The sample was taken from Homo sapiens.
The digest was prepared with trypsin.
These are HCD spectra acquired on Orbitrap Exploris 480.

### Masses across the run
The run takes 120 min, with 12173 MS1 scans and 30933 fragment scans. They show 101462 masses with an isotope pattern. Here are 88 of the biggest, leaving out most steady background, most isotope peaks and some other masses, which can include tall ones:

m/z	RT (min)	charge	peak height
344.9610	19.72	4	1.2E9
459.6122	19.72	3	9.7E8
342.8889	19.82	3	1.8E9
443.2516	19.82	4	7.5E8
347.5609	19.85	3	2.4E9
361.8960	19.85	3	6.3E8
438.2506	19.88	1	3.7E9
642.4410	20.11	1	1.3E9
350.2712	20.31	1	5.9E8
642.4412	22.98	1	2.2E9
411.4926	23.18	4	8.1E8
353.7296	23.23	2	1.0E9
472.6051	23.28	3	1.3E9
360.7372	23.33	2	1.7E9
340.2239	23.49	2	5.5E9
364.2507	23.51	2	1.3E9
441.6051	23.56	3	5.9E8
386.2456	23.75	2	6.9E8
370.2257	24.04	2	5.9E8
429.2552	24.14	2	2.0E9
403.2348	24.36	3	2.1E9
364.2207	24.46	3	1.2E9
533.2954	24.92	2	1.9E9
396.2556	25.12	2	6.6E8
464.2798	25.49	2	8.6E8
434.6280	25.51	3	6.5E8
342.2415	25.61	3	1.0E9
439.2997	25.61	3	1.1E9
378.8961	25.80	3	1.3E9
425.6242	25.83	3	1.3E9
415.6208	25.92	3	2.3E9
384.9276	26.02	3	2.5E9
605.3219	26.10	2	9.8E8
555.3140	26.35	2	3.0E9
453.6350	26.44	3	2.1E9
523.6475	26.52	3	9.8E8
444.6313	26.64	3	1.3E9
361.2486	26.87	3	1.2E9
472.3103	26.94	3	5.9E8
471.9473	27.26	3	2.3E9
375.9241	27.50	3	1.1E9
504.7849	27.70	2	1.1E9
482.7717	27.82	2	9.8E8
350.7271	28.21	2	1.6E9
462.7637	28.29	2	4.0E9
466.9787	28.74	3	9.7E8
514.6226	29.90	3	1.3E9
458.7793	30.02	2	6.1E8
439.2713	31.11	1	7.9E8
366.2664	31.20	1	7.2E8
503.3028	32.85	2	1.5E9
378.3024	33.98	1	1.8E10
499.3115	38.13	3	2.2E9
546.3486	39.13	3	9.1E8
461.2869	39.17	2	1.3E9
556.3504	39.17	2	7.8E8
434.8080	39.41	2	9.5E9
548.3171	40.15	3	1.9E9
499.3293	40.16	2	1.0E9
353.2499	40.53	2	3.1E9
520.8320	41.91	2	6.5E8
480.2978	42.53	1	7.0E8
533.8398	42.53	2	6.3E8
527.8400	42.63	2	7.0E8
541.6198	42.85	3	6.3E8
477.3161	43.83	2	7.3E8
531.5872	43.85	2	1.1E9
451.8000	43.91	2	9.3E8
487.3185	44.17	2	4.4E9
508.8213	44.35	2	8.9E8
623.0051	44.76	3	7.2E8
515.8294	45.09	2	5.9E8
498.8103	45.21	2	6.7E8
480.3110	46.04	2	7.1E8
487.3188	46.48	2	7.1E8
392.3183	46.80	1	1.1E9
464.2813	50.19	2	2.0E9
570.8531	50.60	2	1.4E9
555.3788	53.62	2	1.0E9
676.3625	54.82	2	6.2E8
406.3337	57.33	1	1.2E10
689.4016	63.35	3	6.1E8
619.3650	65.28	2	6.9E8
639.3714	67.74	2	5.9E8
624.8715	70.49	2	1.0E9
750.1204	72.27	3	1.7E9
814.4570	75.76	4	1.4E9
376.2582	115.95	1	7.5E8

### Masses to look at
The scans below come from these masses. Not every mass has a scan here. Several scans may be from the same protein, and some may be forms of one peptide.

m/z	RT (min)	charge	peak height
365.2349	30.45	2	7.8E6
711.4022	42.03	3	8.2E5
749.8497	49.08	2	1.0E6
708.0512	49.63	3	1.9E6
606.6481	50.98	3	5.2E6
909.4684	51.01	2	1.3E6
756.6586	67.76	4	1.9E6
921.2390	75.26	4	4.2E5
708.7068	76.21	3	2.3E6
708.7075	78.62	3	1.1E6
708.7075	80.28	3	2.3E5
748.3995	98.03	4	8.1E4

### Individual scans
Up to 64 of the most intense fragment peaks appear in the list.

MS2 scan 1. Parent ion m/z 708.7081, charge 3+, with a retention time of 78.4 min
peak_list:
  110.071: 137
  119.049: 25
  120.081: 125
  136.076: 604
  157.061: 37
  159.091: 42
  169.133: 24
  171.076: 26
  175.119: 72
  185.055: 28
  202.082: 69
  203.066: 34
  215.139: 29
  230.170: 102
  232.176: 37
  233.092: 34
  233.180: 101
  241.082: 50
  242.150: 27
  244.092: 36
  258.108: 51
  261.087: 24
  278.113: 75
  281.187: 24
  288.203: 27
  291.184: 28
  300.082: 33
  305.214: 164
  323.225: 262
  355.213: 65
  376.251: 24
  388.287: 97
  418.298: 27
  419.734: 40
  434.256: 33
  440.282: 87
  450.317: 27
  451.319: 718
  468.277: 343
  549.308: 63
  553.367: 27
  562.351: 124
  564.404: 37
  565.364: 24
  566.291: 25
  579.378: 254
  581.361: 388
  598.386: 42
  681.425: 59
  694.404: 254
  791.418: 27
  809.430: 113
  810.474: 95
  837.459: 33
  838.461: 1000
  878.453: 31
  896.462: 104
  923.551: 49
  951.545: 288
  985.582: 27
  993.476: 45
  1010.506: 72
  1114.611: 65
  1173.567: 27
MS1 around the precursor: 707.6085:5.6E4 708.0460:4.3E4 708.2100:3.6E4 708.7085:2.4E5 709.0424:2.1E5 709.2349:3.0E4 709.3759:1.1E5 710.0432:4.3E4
Labelled peaks: {"y1 +K(tmtpro)": 451.319, "y2 +Q": 579.378, "y3 +N(deam)": 694.404, "y4 +N(deam)": 809.430, "y5 +S": 896.462, "y6 +N": 1010.506, "y7 +Y": 1173.567, "b1 +(tmtpro)-Y": 468.277, "b2 +L": 581.361, "b4 +QE": 838.461, "b5 +I": 951.545, "b6 +Y": 1114.611, "y2-NH3": 562.351, "y4-H2O": 791.418, "y5-H2O": 878.453, "y6-NH3": 993.476, "a1": 440.282, "a2": 553.367, "a3": 681.425, "a5": 923.551, "int SN(deam)-H2O": 185.055, "int NS": 202.082, "int SN(deam)": 203.066, "int LQ": 242.150, "int N(deam)Q": 244.092, "int QE": 258.108, "int YN": 278.113, "immonium Y": 136.076, "cleaved tag": 305.214}
Possible identities:
1. (tmtpro)-YLQEIYNSN(deam)N(deam)QK(tmtpro) (prob. 0.99)
From: Fibrinogen gamma chain (FGG, P02679)

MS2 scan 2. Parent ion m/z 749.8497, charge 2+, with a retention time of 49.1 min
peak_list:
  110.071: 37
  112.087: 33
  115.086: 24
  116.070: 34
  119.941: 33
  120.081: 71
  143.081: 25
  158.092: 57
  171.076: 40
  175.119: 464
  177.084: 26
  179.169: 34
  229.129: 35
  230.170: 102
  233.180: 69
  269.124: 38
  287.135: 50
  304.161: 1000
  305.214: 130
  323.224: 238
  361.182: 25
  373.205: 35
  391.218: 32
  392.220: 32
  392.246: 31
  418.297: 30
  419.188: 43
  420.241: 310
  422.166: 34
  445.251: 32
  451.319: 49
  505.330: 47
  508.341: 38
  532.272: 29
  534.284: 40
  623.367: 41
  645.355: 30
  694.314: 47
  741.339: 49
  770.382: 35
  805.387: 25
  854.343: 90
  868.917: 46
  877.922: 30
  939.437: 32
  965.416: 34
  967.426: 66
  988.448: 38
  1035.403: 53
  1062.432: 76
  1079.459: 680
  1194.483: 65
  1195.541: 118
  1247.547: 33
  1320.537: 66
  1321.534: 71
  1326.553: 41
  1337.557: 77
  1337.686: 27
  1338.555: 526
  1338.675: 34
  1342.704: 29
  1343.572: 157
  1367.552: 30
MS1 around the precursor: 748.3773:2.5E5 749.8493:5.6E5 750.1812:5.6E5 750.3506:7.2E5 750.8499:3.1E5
Labelled peaks: {"y1 +R": 175.119, "y2 +E": 304.161, "y3 +D": 419.188, "y4 +L": 532.272, "y5 +I": 645.355, "y6 +C(cam)": 805.387, "y7 +C(cam)": 965.416, "y8 +N": 1079.459, "b1 +(tmtpro)-D": 420.241, "b2 +N": 534.284, "b3 +C(cam)": 694.314, "b4 +C(cam)": 854.343, "b5 +I": 967.426, "b7 +LD": 1195.541, "y1-NH3": 158.092, "y2-NH3": 287.135, "y8-NH3": 1062.432, "a1": 392.246, "a5": 939.437, "prec-NH3++": 741.339, "immonium R-NH3": 112.087, "cleaved tag": 305.214}
Possible identities:
1. (tmtpro)-DNC(cam)C(cam)ILDER (prob. 0.99)
From: Fibrinogen gamma chain (FGG, P02679)

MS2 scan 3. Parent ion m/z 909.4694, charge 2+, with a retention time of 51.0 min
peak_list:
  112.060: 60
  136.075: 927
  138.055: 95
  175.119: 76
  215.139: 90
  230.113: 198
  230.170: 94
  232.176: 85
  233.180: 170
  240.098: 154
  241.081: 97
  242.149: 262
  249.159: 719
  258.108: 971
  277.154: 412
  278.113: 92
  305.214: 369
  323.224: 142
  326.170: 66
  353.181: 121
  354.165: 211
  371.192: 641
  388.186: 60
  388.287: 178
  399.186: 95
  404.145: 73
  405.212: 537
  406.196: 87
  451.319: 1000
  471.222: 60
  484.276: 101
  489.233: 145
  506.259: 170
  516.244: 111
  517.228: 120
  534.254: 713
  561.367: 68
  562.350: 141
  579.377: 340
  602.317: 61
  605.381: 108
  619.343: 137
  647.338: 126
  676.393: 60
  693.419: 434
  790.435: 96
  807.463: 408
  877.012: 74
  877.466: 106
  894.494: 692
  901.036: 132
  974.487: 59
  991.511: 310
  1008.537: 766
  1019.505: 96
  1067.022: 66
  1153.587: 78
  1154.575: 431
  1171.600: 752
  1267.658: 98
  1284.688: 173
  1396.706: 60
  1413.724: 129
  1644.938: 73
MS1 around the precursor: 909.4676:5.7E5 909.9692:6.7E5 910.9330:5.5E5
Labelled peaks: {"y1 +K(tmtpro)": 451.319, "y2 +Q": 579.377, "y3 +N": 693.419, "y4 +N": 807.463, "y5 +S": 894.494, "y6 +N": 1008.537, "y7 +Y": 1171.600, "y8 +I": 1284.688, "y9 +E": 1413.724, "b2 +YL": 277.154, "b3 +Q": 405.212, "b4 +E": 534.254, "b5 +I": 647.338, "y2-H2O": 561.367, "y2-NH3": 562.350, "y3-NH3": 676.393, "y4-NH3": 790.435, "y5-NH3": 877.466, "y6-NH3": 991.511, "y7-H2O": 1153.587, "y7-NH3": 1154.575, "y8-NH3": 1267.658, "y9-NH3": 1396.706, "b3-NH3": 388.186, "b4-H2O": 516.244, "b4-NH3": 517.228, "a2": 249.159, "a4": 506.259, "a5": 619.343, "int QE-CO": 230.113, "int QE-H2O": 240.098, "int LQ": 242.149, "int QE": 258.108, "int YN": 278.113, "int LQE-H2O": 353.181, "int LQE": 371.192, "int EIY": 406.196, "int LQEI": 484.276, "immonium Y": 136.075, "cleaved tag": 305.214}
Possible identities:
1. YLQEIYNSNNQK(tmtpro) (prob. 0.99)
From: Fibrinogen gamma chain (FGG, P02679)

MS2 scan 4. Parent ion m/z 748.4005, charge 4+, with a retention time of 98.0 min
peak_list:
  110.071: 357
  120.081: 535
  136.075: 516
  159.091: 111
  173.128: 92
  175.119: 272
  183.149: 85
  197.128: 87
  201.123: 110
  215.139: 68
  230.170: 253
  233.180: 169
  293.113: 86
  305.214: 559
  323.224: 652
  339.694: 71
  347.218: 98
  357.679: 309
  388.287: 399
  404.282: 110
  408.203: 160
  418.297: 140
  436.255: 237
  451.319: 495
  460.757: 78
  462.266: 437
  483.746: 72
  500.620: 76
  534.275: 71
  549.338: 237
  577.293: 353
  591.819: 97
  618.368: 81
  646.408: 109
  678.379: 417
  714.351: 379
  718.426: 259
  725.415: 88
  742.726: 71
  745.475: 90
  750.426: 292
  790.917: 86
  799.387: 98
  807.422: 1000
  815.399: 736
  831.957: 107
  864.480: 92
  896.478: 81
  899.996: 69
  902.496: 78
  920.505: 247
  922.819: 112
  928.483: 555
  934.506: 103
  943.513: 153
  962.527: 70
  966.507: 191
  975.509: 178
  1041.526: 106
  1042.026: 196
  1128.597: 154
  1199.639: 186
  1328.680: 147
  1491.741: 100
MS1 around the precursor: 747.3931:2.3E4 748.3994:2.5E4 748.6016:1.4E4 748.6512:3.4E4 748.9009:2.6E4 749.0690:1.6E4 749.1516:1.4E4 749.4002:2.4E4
Labelled peaks: {"y1 +R": 175.119, "y4 +SSI": 462.266, "y5 +D": 577.293, "y6 +H": 714.351, "y6++": 357.679, "y7 +T": 815.399, "y7++": 408.203, "y8 +L": 928.483, "y10 +SI": 1128.597, "y11 +A": 1199.639, "y12 +E": 1328.680, "y13 +Y": 1491.741, "y14++ +K(tmtpro)": 962.527, "b1 +(tmtpro)-M": 436.255, "b2 +L": 549.338, "b3 +E": 678.379, "b4 +E": 807.422, "b5 +I": 920.505, "b7++ +M(ox)K(tmtpro)": 750.426, "b8++ +Y": 831.957, "b9++ +E": 896.478, "b11++ +AS": 975.509, "b5-H2O": 902.496, "b11-H2O++": 966.507, "int SI-CO": 173.128, "int LT-H2O": 197.128, "int SI": 201.123, "int LT": 215.139, "int YE": 293.113, "int K(tmtpro)YE": 725.415, "immonium H": 110.071, "immonium Y": 136.075, "cleaved tag": 305.214}
Possible identities:
1. (tmtpro)-MLEEIM(ox)K(tmtpro)YEASILTHDSSIR (prob. 0.99)
From: Fibrinogen gamma chain (FGG, P02679)

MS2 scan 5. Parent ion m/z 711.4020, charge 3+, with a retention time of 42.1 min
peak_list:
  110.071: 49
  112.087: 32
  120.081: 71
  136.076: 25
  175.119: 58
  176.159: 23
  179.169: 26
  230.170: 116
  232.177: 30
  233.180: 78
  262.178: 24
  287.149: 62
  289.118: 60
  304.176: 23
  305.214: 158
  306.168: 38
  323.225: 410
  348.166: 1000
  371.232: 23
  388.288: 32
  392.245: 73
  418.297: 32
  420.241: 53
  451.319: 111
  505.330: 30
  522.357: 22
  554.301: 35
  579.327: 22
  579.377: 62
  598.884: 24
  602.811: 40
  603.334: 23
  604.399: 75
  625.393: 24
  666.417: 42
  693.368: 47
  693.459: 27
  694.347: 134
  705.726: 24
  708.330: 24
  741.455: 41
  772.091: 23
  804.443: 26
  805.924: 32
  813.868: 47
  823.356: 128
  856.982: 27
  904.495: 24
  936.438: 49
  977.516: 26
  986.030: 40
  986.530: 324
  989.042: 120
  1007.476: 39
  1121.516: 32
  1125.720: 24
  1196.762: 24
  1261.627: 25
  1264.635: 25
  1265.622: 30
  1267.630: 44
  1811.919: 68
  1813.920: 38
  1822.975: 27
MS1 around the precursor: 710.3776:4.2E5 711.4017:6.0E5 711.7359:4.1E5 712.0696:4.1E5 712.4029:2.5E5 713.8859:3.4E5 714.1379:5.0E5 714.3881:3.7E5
Labelled peaks: {"y1 +K(tmtpro)": 451.319, "y2 +A": 522.357, "y3 +G": 579.377, "y5 +NK(tmtpro)": 1125.720, "y6 +A": 1196.762, "y6++": 598.884, "y10++": 856.982, "b1 +(tmtpro)-D": 420.241, "b3 +C(cam)Q": 708.330, "b4 +D": 823.356, "b5 +I": 936.438, "b6 +A": 1007.476, "b7 +N": 1121.516, "b9++ +K(tmtpro)G": 805.924, "y2-NH3": 505.330, "a1": 392.245, "prec-NH3+++": 705.726, "cleaved tag": 305.214}
Possible identities:
1. (tmtpro)-DC(cam)QDIANK(tmtpro)GAK(tmtpro) (prob. 0.99)
From: Fibrinogen gamma chain (FGG, P02679)

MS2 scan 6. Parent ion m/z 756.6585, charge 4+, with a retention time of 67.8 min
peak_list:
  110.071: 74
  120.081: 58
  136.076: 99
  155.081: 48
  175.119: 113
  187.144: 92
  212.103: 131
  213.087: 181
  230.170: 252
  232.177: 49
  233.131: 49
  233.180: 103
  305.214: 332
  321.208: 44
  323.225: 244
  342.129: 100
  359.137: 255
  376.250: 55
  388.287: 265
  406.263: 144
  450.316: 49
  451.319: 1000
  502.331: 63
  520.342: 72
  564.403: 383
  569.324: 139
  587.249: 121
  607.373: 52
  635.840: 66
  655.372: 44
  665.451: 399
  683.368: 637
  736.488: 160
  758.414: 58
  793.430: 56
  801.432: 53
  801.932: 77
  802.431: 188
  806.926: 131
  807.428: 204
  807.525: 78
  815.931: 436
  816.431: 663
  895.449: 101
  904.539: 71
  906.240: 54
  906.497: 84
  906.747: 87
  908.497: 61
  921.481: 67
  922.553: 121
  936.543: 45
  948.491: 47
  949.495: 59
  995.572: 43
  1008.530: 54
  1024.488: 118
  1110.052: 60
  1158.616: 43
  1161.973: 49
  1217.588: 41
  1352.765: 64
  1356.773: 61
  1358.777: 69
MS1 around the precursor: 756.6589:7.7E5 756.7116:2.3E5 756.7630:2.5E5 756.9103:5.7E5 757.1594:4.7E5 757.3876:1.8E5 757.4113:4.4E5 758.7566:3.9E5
Labelled peaks: {"y1 +K(tmtpro)": 451.319, "y2 +L": 564.403, "y3 +T": 665.451, "y4 +A": 736.488, "y5 +A": 807.525, "y6 +D": 922.553, "b1 +(tmtpro)-T": 406.263, "b2 +Y": 569.324, "b3 +N": 683.368, "b5 +PD": 895.449, "b6 +E": 1024.488, "b9++ +SSK(tmtpro)": 815.931, "b11++ +PN": 921.481, "y6-H2O": 904.539, "b9-H2O++": 806.926, "a3": 655.372, "int NP": 212.103, "int PD": 213.087, "int PDE": 342.129, "int PNM(ox)": 359.137, "int SK(tmtpro)-H2O": 502.331, "int SK(tmtpro)": 520.342, "int PNM(ox)ID": 587.249, "int SSK(tmtpro)": 607.373, "int PDESSK(tmtpro)": 948.491, "immonium Y": 136.076, "cleaved tag": 305.214, "b9-H2O++ isotope": 807.428, "b9++ isotope": 816.431}
Possible identities:
1. (tmtpro)-TYNPDESSK(tmtpro)PNM(ox)IDAATLK(tmtpro) (prob. 0.90)
2. (tmtpro)-TYNPDESSK(tmtpro)P(ox)NMIDAATLK(tmtpro) (prob. 0.05)
The doubt is over which residue is modified.
From: Fibrinogen gamma chain (FGG, P02679)

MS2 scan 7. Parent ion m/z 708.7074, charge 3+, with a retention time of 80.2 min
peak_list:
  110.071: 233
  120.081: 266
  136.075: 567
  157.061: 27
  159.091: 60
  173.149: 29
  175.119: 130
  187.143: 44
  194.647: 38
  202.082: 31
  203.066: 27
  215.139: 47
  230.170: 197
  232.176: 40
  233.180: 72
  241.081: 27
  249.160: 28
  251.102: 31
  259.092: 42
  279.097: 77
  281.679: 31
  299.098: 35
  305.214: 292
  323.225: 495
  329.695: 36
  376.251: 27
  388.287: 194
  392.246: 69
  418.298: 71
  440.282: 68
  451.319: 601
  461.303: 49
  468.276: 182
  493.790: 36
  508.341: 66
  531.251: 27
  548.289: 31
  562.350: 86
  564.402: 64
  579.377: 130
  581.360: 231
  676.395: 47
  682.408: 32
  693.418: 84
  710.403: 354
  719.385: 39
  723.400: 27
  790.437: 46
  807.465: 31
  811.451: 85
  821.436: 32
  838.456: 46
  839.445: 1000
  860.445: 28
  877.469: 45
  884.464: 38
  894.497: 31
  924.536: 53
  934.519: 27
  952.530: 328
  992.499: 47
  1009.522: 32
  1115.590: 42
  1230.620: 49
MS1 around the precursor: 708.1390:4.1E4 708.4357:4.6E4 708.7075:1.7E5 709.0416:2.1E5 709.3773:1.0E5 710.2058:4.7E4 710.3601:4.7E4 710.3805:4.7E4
Same precursor as scan 1, but 2 min later. A modification may sit on another residue here, which would move the fragments between the two sites. The peaks in common include scan 1's b1, b2, y1 and y2.
Labelled peaks: {"y1 +K(tmtpro)": 451.319, "y2 +Q": 579.377, "y3 +N": 693.418, "y4 +N": 807.465, "y5 +S": 894.497, "y6 +N(deam)": 1009.522, "b1 +(tmtpro)-Y": 468.276, "b2 +L": 581.360, "b3 +Q(deam)": 710.403, "b4 +E": 839.445, "b5 +I": 952.530, "b6 +Y": 1115.590, "b7 +N(deam)": 1230.620, "y2-NH3": 562.350, "y2-NH3++": 281.679, "y3-NH3": 676.395, "y4-NH3": 790.437, "y5-NH3": 877.469, "y6-NH3": 992.499, "b4-H2O": 821.436, "b5-H2O": 934.519, "a1": 440.282, "a3": 682.408, "a4": 811.451, "a5": 924.536, "int SN": 202.082, "int N(deam)S": 203.066, "int Q(deam)E-H2O": 241.081, "int YN(deam)-CO": 251.102, "int Q(deam)E": 259.092, "int YN(deam)": 279.097, "immonium Y": 136.075, "cleaved tag": 305.214}
Possible identities:
1. (tmtpro)-YLQ(deam)EIYN(deam)SNNQK(tmtpro) (prob. 0.99)
From: Fibrinogen gamma chain (FGG, P02679)

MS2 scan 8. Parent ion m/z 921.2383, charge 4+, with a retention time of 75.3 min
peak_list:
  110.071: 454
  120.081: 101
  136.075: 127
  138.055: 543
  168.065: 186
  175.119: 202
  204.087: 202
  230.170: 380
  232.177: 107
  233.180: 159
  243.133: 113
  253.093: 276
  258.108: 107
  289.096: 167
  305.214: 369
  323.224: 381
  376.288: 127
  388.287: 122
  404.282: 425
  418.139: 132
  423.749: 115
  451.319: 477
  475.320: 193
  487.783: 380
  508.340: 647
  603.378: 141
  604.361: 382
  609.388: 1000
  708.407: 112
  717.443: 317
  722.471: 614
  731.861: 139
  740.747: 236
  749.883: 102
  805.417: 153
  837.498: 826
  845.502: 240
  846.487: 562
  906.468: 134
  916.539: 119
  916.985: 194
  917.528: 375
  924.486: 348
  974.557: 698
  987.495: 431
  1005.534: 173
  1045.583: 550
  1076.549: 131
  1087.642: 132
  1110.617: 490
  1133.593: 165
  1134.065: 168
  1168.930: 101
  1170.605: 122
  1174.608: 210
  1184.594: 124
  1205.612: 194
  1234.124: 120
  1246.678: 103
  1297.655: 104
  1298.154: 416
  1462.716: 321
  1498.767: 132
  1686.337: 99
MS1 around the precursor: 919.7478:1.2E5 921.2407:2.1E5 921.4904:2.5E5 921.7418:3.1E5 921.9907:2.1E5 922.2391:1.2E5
Labelled peaks: {"y1 +K(tmtpro)": 451.319, "y2 +G": 508.340, "y3 +T": 609.388, "y4 +I": 722.471, "y5 +D": 837.498, "y6 +H": 974.557, "y6++": 487.783, "y7 +I": 1087.642, "y10++ +TVQ": 708.407, "y14++": 1110.617, "y14+++": 740.747, "b1 +(tmtpro)-V": 404.282, "b2 +A": 475.320, "b3 +Q(deam)": 604.361, "b4 +L": 717.443, "b5 +E": 846.487, "b6 +A": 917.528, "b7 +Q": 1045.583, "b8 +C(cam)": 1205.612, "b10 +QE": 1462.716, "b13++ +PC(cam)K(tmtpro)": 1076.549, "b14++ +D": 1134.065, "b15++ +T": 1184.594, "b16++ +V": 1234.124, "b17++ +Q": 1298.154, "b20+++ +IHD": 987.495, "a1": 376.288, "prec-NH3++++": 916.985, "int Q(deam)L": 243.133, "int HD": 253.093, "int QE": 258.108, "int QC(cam)": 289.096, "int C(cam)QE": 418.139, "int PC(cam)K(tmtpro)D": 805.417, "int PC(cam)K(tmtpro)DT": 906.468, "int PC(cam)K(tmtpro)DTV": 1005.534, "immonium H": 110.071, "cleaved tag": 305.214}
Possible identities:
1. (tmtpro)-VAQ(deam)LEAQC(cam)QEPC(cam)K(tmtpro)DTVQIHDITGK(tmtpro) (prob. 0.98)
From: Fibrinogen gamma chain (FGG, P02679)

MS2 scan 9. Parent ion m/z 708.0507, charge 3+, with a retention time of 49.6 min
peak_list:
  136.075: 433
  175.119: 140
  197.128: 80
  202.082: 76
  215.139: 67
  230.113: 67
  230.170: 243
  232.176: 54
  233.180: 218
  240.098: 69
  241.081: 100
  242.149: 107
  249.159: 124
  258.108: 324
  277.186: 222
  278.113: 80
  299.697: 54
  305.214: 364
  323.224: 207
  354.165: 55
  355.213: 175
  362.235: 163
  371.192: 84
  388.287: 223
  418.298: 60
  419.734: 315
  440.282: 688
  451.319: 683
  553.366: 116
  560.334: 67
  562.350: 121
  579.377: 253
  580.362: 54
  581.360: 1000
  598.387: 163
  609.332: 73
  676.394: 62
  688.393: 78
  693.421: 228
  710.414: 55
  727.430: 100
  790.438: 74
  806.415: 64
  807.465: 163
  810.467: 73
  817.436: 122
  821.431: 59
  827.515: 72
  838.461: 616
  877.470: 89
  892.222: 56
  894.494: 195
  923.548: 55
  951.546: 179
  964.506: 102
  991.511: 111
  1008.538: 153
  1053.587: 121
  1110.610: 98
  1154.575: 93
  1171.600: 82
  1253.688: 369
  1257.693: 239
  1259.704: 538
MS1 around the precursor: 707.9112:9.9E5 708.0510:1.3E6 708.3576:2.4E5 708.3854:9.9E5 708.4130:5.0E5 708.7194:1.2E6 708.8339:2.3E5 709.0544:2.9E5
Relative to scan 3, the neutral mass is about 304.21 Da heavier. Shared peaks include scan 3's y1, y2, y3, y4, y5, y6 and y7. Shifted by that mass: scan 3's b2 to 581.360, b4 to 838.461, b5 to 951.546.
Labelled peaks: {"y1 +K(tmtpro)": 451.319, "y2 +Q": 579.377, "y3 +N": 693.421, "y4 +N": 807.465, "y5 +S": 894.494, "y6 +N": 1008.538, "y7 +Y": 1171.600, "b2 +(tmtpro)-YL": 581.360, "b4 +QE": 838.461, "b5 +I": 951.546, "y2-NH3": 562.350, "y3-NH3": 676.394, "y4-NH3": 790.438, "y5-NH3": 877.470, "y6-NH3": 991.511, "y7-NH3": 1154.575, "b4-NH3": 821.431, "a1": 440.282, "a2": 553.366, "a4": 810.467, "a5": 923.548, "int NS": 202.082, "int QE-CO": 230.113, "int QE-H2O": 240.098, "int LQ": 242.149, "int QE": 258.108, "int YN": 278.113, "int LQE": 371.192, "immonium Y": 136.075, "cleaved tag": 305.214}
Possible identities:
1. (tmtpro)-YLQEIYNSNNQK(tmtpro) (prob. 0.98)
From: Fibrinogen gamma chain (FGG, P02679)

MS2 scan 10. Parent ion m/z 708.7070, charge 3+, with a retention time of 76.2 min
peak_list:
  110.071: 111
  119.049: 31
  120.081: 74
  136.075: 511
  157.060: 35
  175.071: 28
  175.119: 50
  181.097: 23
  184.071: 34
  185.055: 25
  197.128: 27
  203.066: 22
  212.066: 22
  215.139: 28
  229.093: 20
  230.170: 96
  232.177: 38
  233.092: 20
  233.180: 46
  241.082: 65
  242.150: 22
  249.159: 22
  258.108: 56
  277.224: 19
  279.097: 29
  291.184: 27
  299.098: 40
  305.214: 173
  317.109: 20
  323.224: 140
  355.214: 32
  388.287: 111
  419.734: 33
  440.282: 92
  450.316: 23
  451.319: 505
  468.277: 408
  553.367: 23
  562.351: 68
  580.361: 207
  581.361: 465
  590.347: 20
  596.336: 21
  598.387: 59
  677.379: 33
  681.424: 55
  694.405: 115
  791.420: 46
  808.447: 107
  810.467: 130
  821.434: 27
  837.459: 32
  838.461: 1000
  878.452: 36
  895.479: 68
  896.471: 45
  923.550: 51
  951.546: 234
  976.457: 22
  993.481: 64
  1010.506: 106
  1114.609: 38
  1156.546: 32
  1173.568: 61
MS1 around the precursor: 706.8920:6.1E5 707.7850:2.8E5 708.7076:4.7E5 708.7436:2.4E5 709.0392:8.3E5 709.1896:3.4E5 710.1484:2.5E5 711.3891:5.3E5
The same precursor as scan 7, but 4 min earlier. A modification may sit on another residue here, which would move the fragments between the two sites. Recurring here: that scan's b1, b2 and y1.
Labelled peaks: {"y1 +K(tmtpro)": 451.319, "y2 +Q(deam)": 580.361, "y3 +N": 694.405, "y4 +N": 808.447, "y5 +S": 895.479, "y6 +N(deam)": 1010.506, "y7 +Y": 1173.568, "b1 +(tmtpro)-Y": 468.277, "b2 +L": 581.361, "b4 +QE": 838.461, "b5 +I": 951.546, "b6 +Y": 1114.609, "y2-H2O": 562.351, "y3-NH3": 677.379, "y4-NH3": 791.420, "y5-NH3": 878.452, "y6-NH3": 993.481, "y7-NH3": 1156.546, "b4-NH3": 821.434, "a1": 440.282, "a2": 553.367, "a3": 681.424, "a4": 810.467, "a5": 923.550, "int N(deam)S-CO": 175.071, "int N(deam)S-H2O": 185.055, "int N(deam)S": 203.066, "int NN": 229.093, "int LQ": 242.150, "int QE": 258.108, "int YN(deam)": 279.097, "int N(deam)SN-H2O": 299.098, "int N(deam)SN": 317.109, "immonium Y": 136.075, "cleaved tag": 305.214}
Possible identities:
1. (tmtpro)-YLQEIYN(deam)SNNQ(deam)K(tmtpro) (prob. 0.95)
From: Fibrinogen gamma chain (FGG, P02679)

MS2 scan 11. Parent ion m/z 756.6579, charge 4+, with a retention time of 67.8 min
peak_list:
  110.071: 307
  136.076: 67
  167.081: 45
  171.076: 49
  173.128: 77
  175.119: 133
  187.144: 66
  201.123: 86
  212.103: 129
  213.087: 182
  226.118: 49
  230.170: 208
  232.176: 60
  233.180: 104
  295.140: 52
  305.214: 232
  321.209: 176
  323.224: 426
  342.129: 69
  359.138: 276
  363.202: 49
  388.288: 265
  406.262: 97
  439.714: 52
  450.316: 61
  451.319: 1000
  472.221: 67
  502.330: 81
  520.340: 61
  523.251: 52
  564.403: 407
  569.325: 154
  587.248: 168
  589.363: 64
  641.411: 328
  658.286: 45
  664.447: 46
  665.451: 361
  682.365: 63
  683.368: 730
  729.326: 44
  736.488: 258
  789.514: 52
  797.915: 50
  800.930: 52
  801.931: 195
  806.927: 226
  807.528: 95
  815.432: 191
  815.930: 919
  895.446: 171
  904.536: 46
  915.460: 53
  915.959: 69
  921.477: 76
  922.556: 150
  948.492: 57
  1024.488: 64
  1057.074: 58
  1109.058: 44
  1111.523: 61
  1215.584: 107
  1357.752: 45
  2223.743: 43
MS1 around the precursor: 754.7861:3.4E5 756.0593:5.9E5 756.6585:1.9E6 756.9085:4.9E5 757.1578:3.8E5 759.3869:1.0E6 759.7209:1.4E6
Same precursor as scan 6 and at about the same time. The peaks in common include that scan's b9++, b11++, y1, y2, y3, y4, y5 and y6.
Labelled peaks: {"y1 +K(tmtpro)": 451.319, "y2 +L": 564.403, "y3 +T": 665.451, "y4 +A": 736.488, "y5 +A": 807.528, "y6 +D": 922.556, "b1 +(tmtpro)-T": 406.262, "b2 +Y": 569.325, "b3 +N": 683.368, "b5 +PD": 895.446, "b6 +E": 1024.488, "b7 +S": 1111.523, "b9++ +SK(tmtpro)": 815.930, "b11++ +PN": 921.477, "b14++ +M(ox)ID": 1109.058, "y5-H2O": 789.514, "y6-H2O": 904.536, "b9-H2O++": 806.927, "int NP": 212.103, "int PD": 213.087, "int PDE": 342.129, "int PNM(ox)": 359.138, "int PNM(ox)I": 472.221, "int SK(tmtpro)-H2O": 502.330, "int SK(tmtpro)": 520.340, "int PNM(ox)ID": 587.248, "int PNM(ox)IDA": 658.286, "int PDESSK(tmtpro)": 948.492, "immonium Y": 136.076, "cleaved tag": 305.214}
Possible identities:
1. (tmtpro)-TYNPDESSK(tmtpro)PNM(ox)IDAATLK(tmtpro) (prob. 0.95)
2. (tmtpro)-TYNPDESSK(tmtpro)P(ox)NMIDAATLK(tmtpro) (prob. 0.05)
The doubt is over which residue is modified.
From: Fibrinogen gamma chain (FGG, P02679)

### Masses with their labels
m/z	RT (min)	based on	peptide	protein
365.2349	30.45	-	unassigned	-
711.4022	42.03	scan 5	(tmtpro)-DC(cam)QDIANK(tmtpro)GAK(tmtpro)	FGG
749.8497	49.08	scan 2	(tmtpro)-DNC(cam)C(cam)ILDER	FGG
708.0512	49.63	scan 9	(tmtpro)-YLQEIYNSNNQK(tmtpro)	FGG
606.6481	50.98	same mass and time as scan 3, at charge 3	YLQEIYNSNNQK(tmtpro)	FGG
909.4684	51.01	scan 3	YLQEIYNSNNQK(tmtpro)	FGG
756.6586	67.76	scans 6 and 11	(tmtpro)-TYNPDESSK(tmtpro)PNM(ox)IDAATLK(tmtpro) (site uncertain)	FGG
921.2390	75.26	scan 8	(tmtpro)-VAQ(deam)LEAQC(cam)QEPC(cam)K(tmtpro)DTVQIHDITGK(tmtpro)	FGG
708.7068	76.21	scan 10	(tmtpro)-YLQEIYN(deam)SNNQ(deam)K(tmtpro)	FGG
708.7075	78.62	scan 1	(tmtpro)-YLQEIYNSN(deam)N(deam)QK(tmtpro)	FGG
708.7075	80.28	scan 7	(tmtpro)-YLQ(deam)EIYN(deam)SNNQK(tmtpro)	FGG
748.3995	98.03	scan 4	(tmtpro)-MLEEIM(ox)K(tmtpro)YEASILTHDSSIR	FGG

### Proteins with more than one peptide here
- Scans 1, 2, 3, 4, 5, 6, 7, 8, 9, 10 and 11: 6 peptides of Fibrinogen gamma chain (FGG, P02679). These scans cover residues 32-40, 93-111, 115-146 and 154-188 of its 453 residues.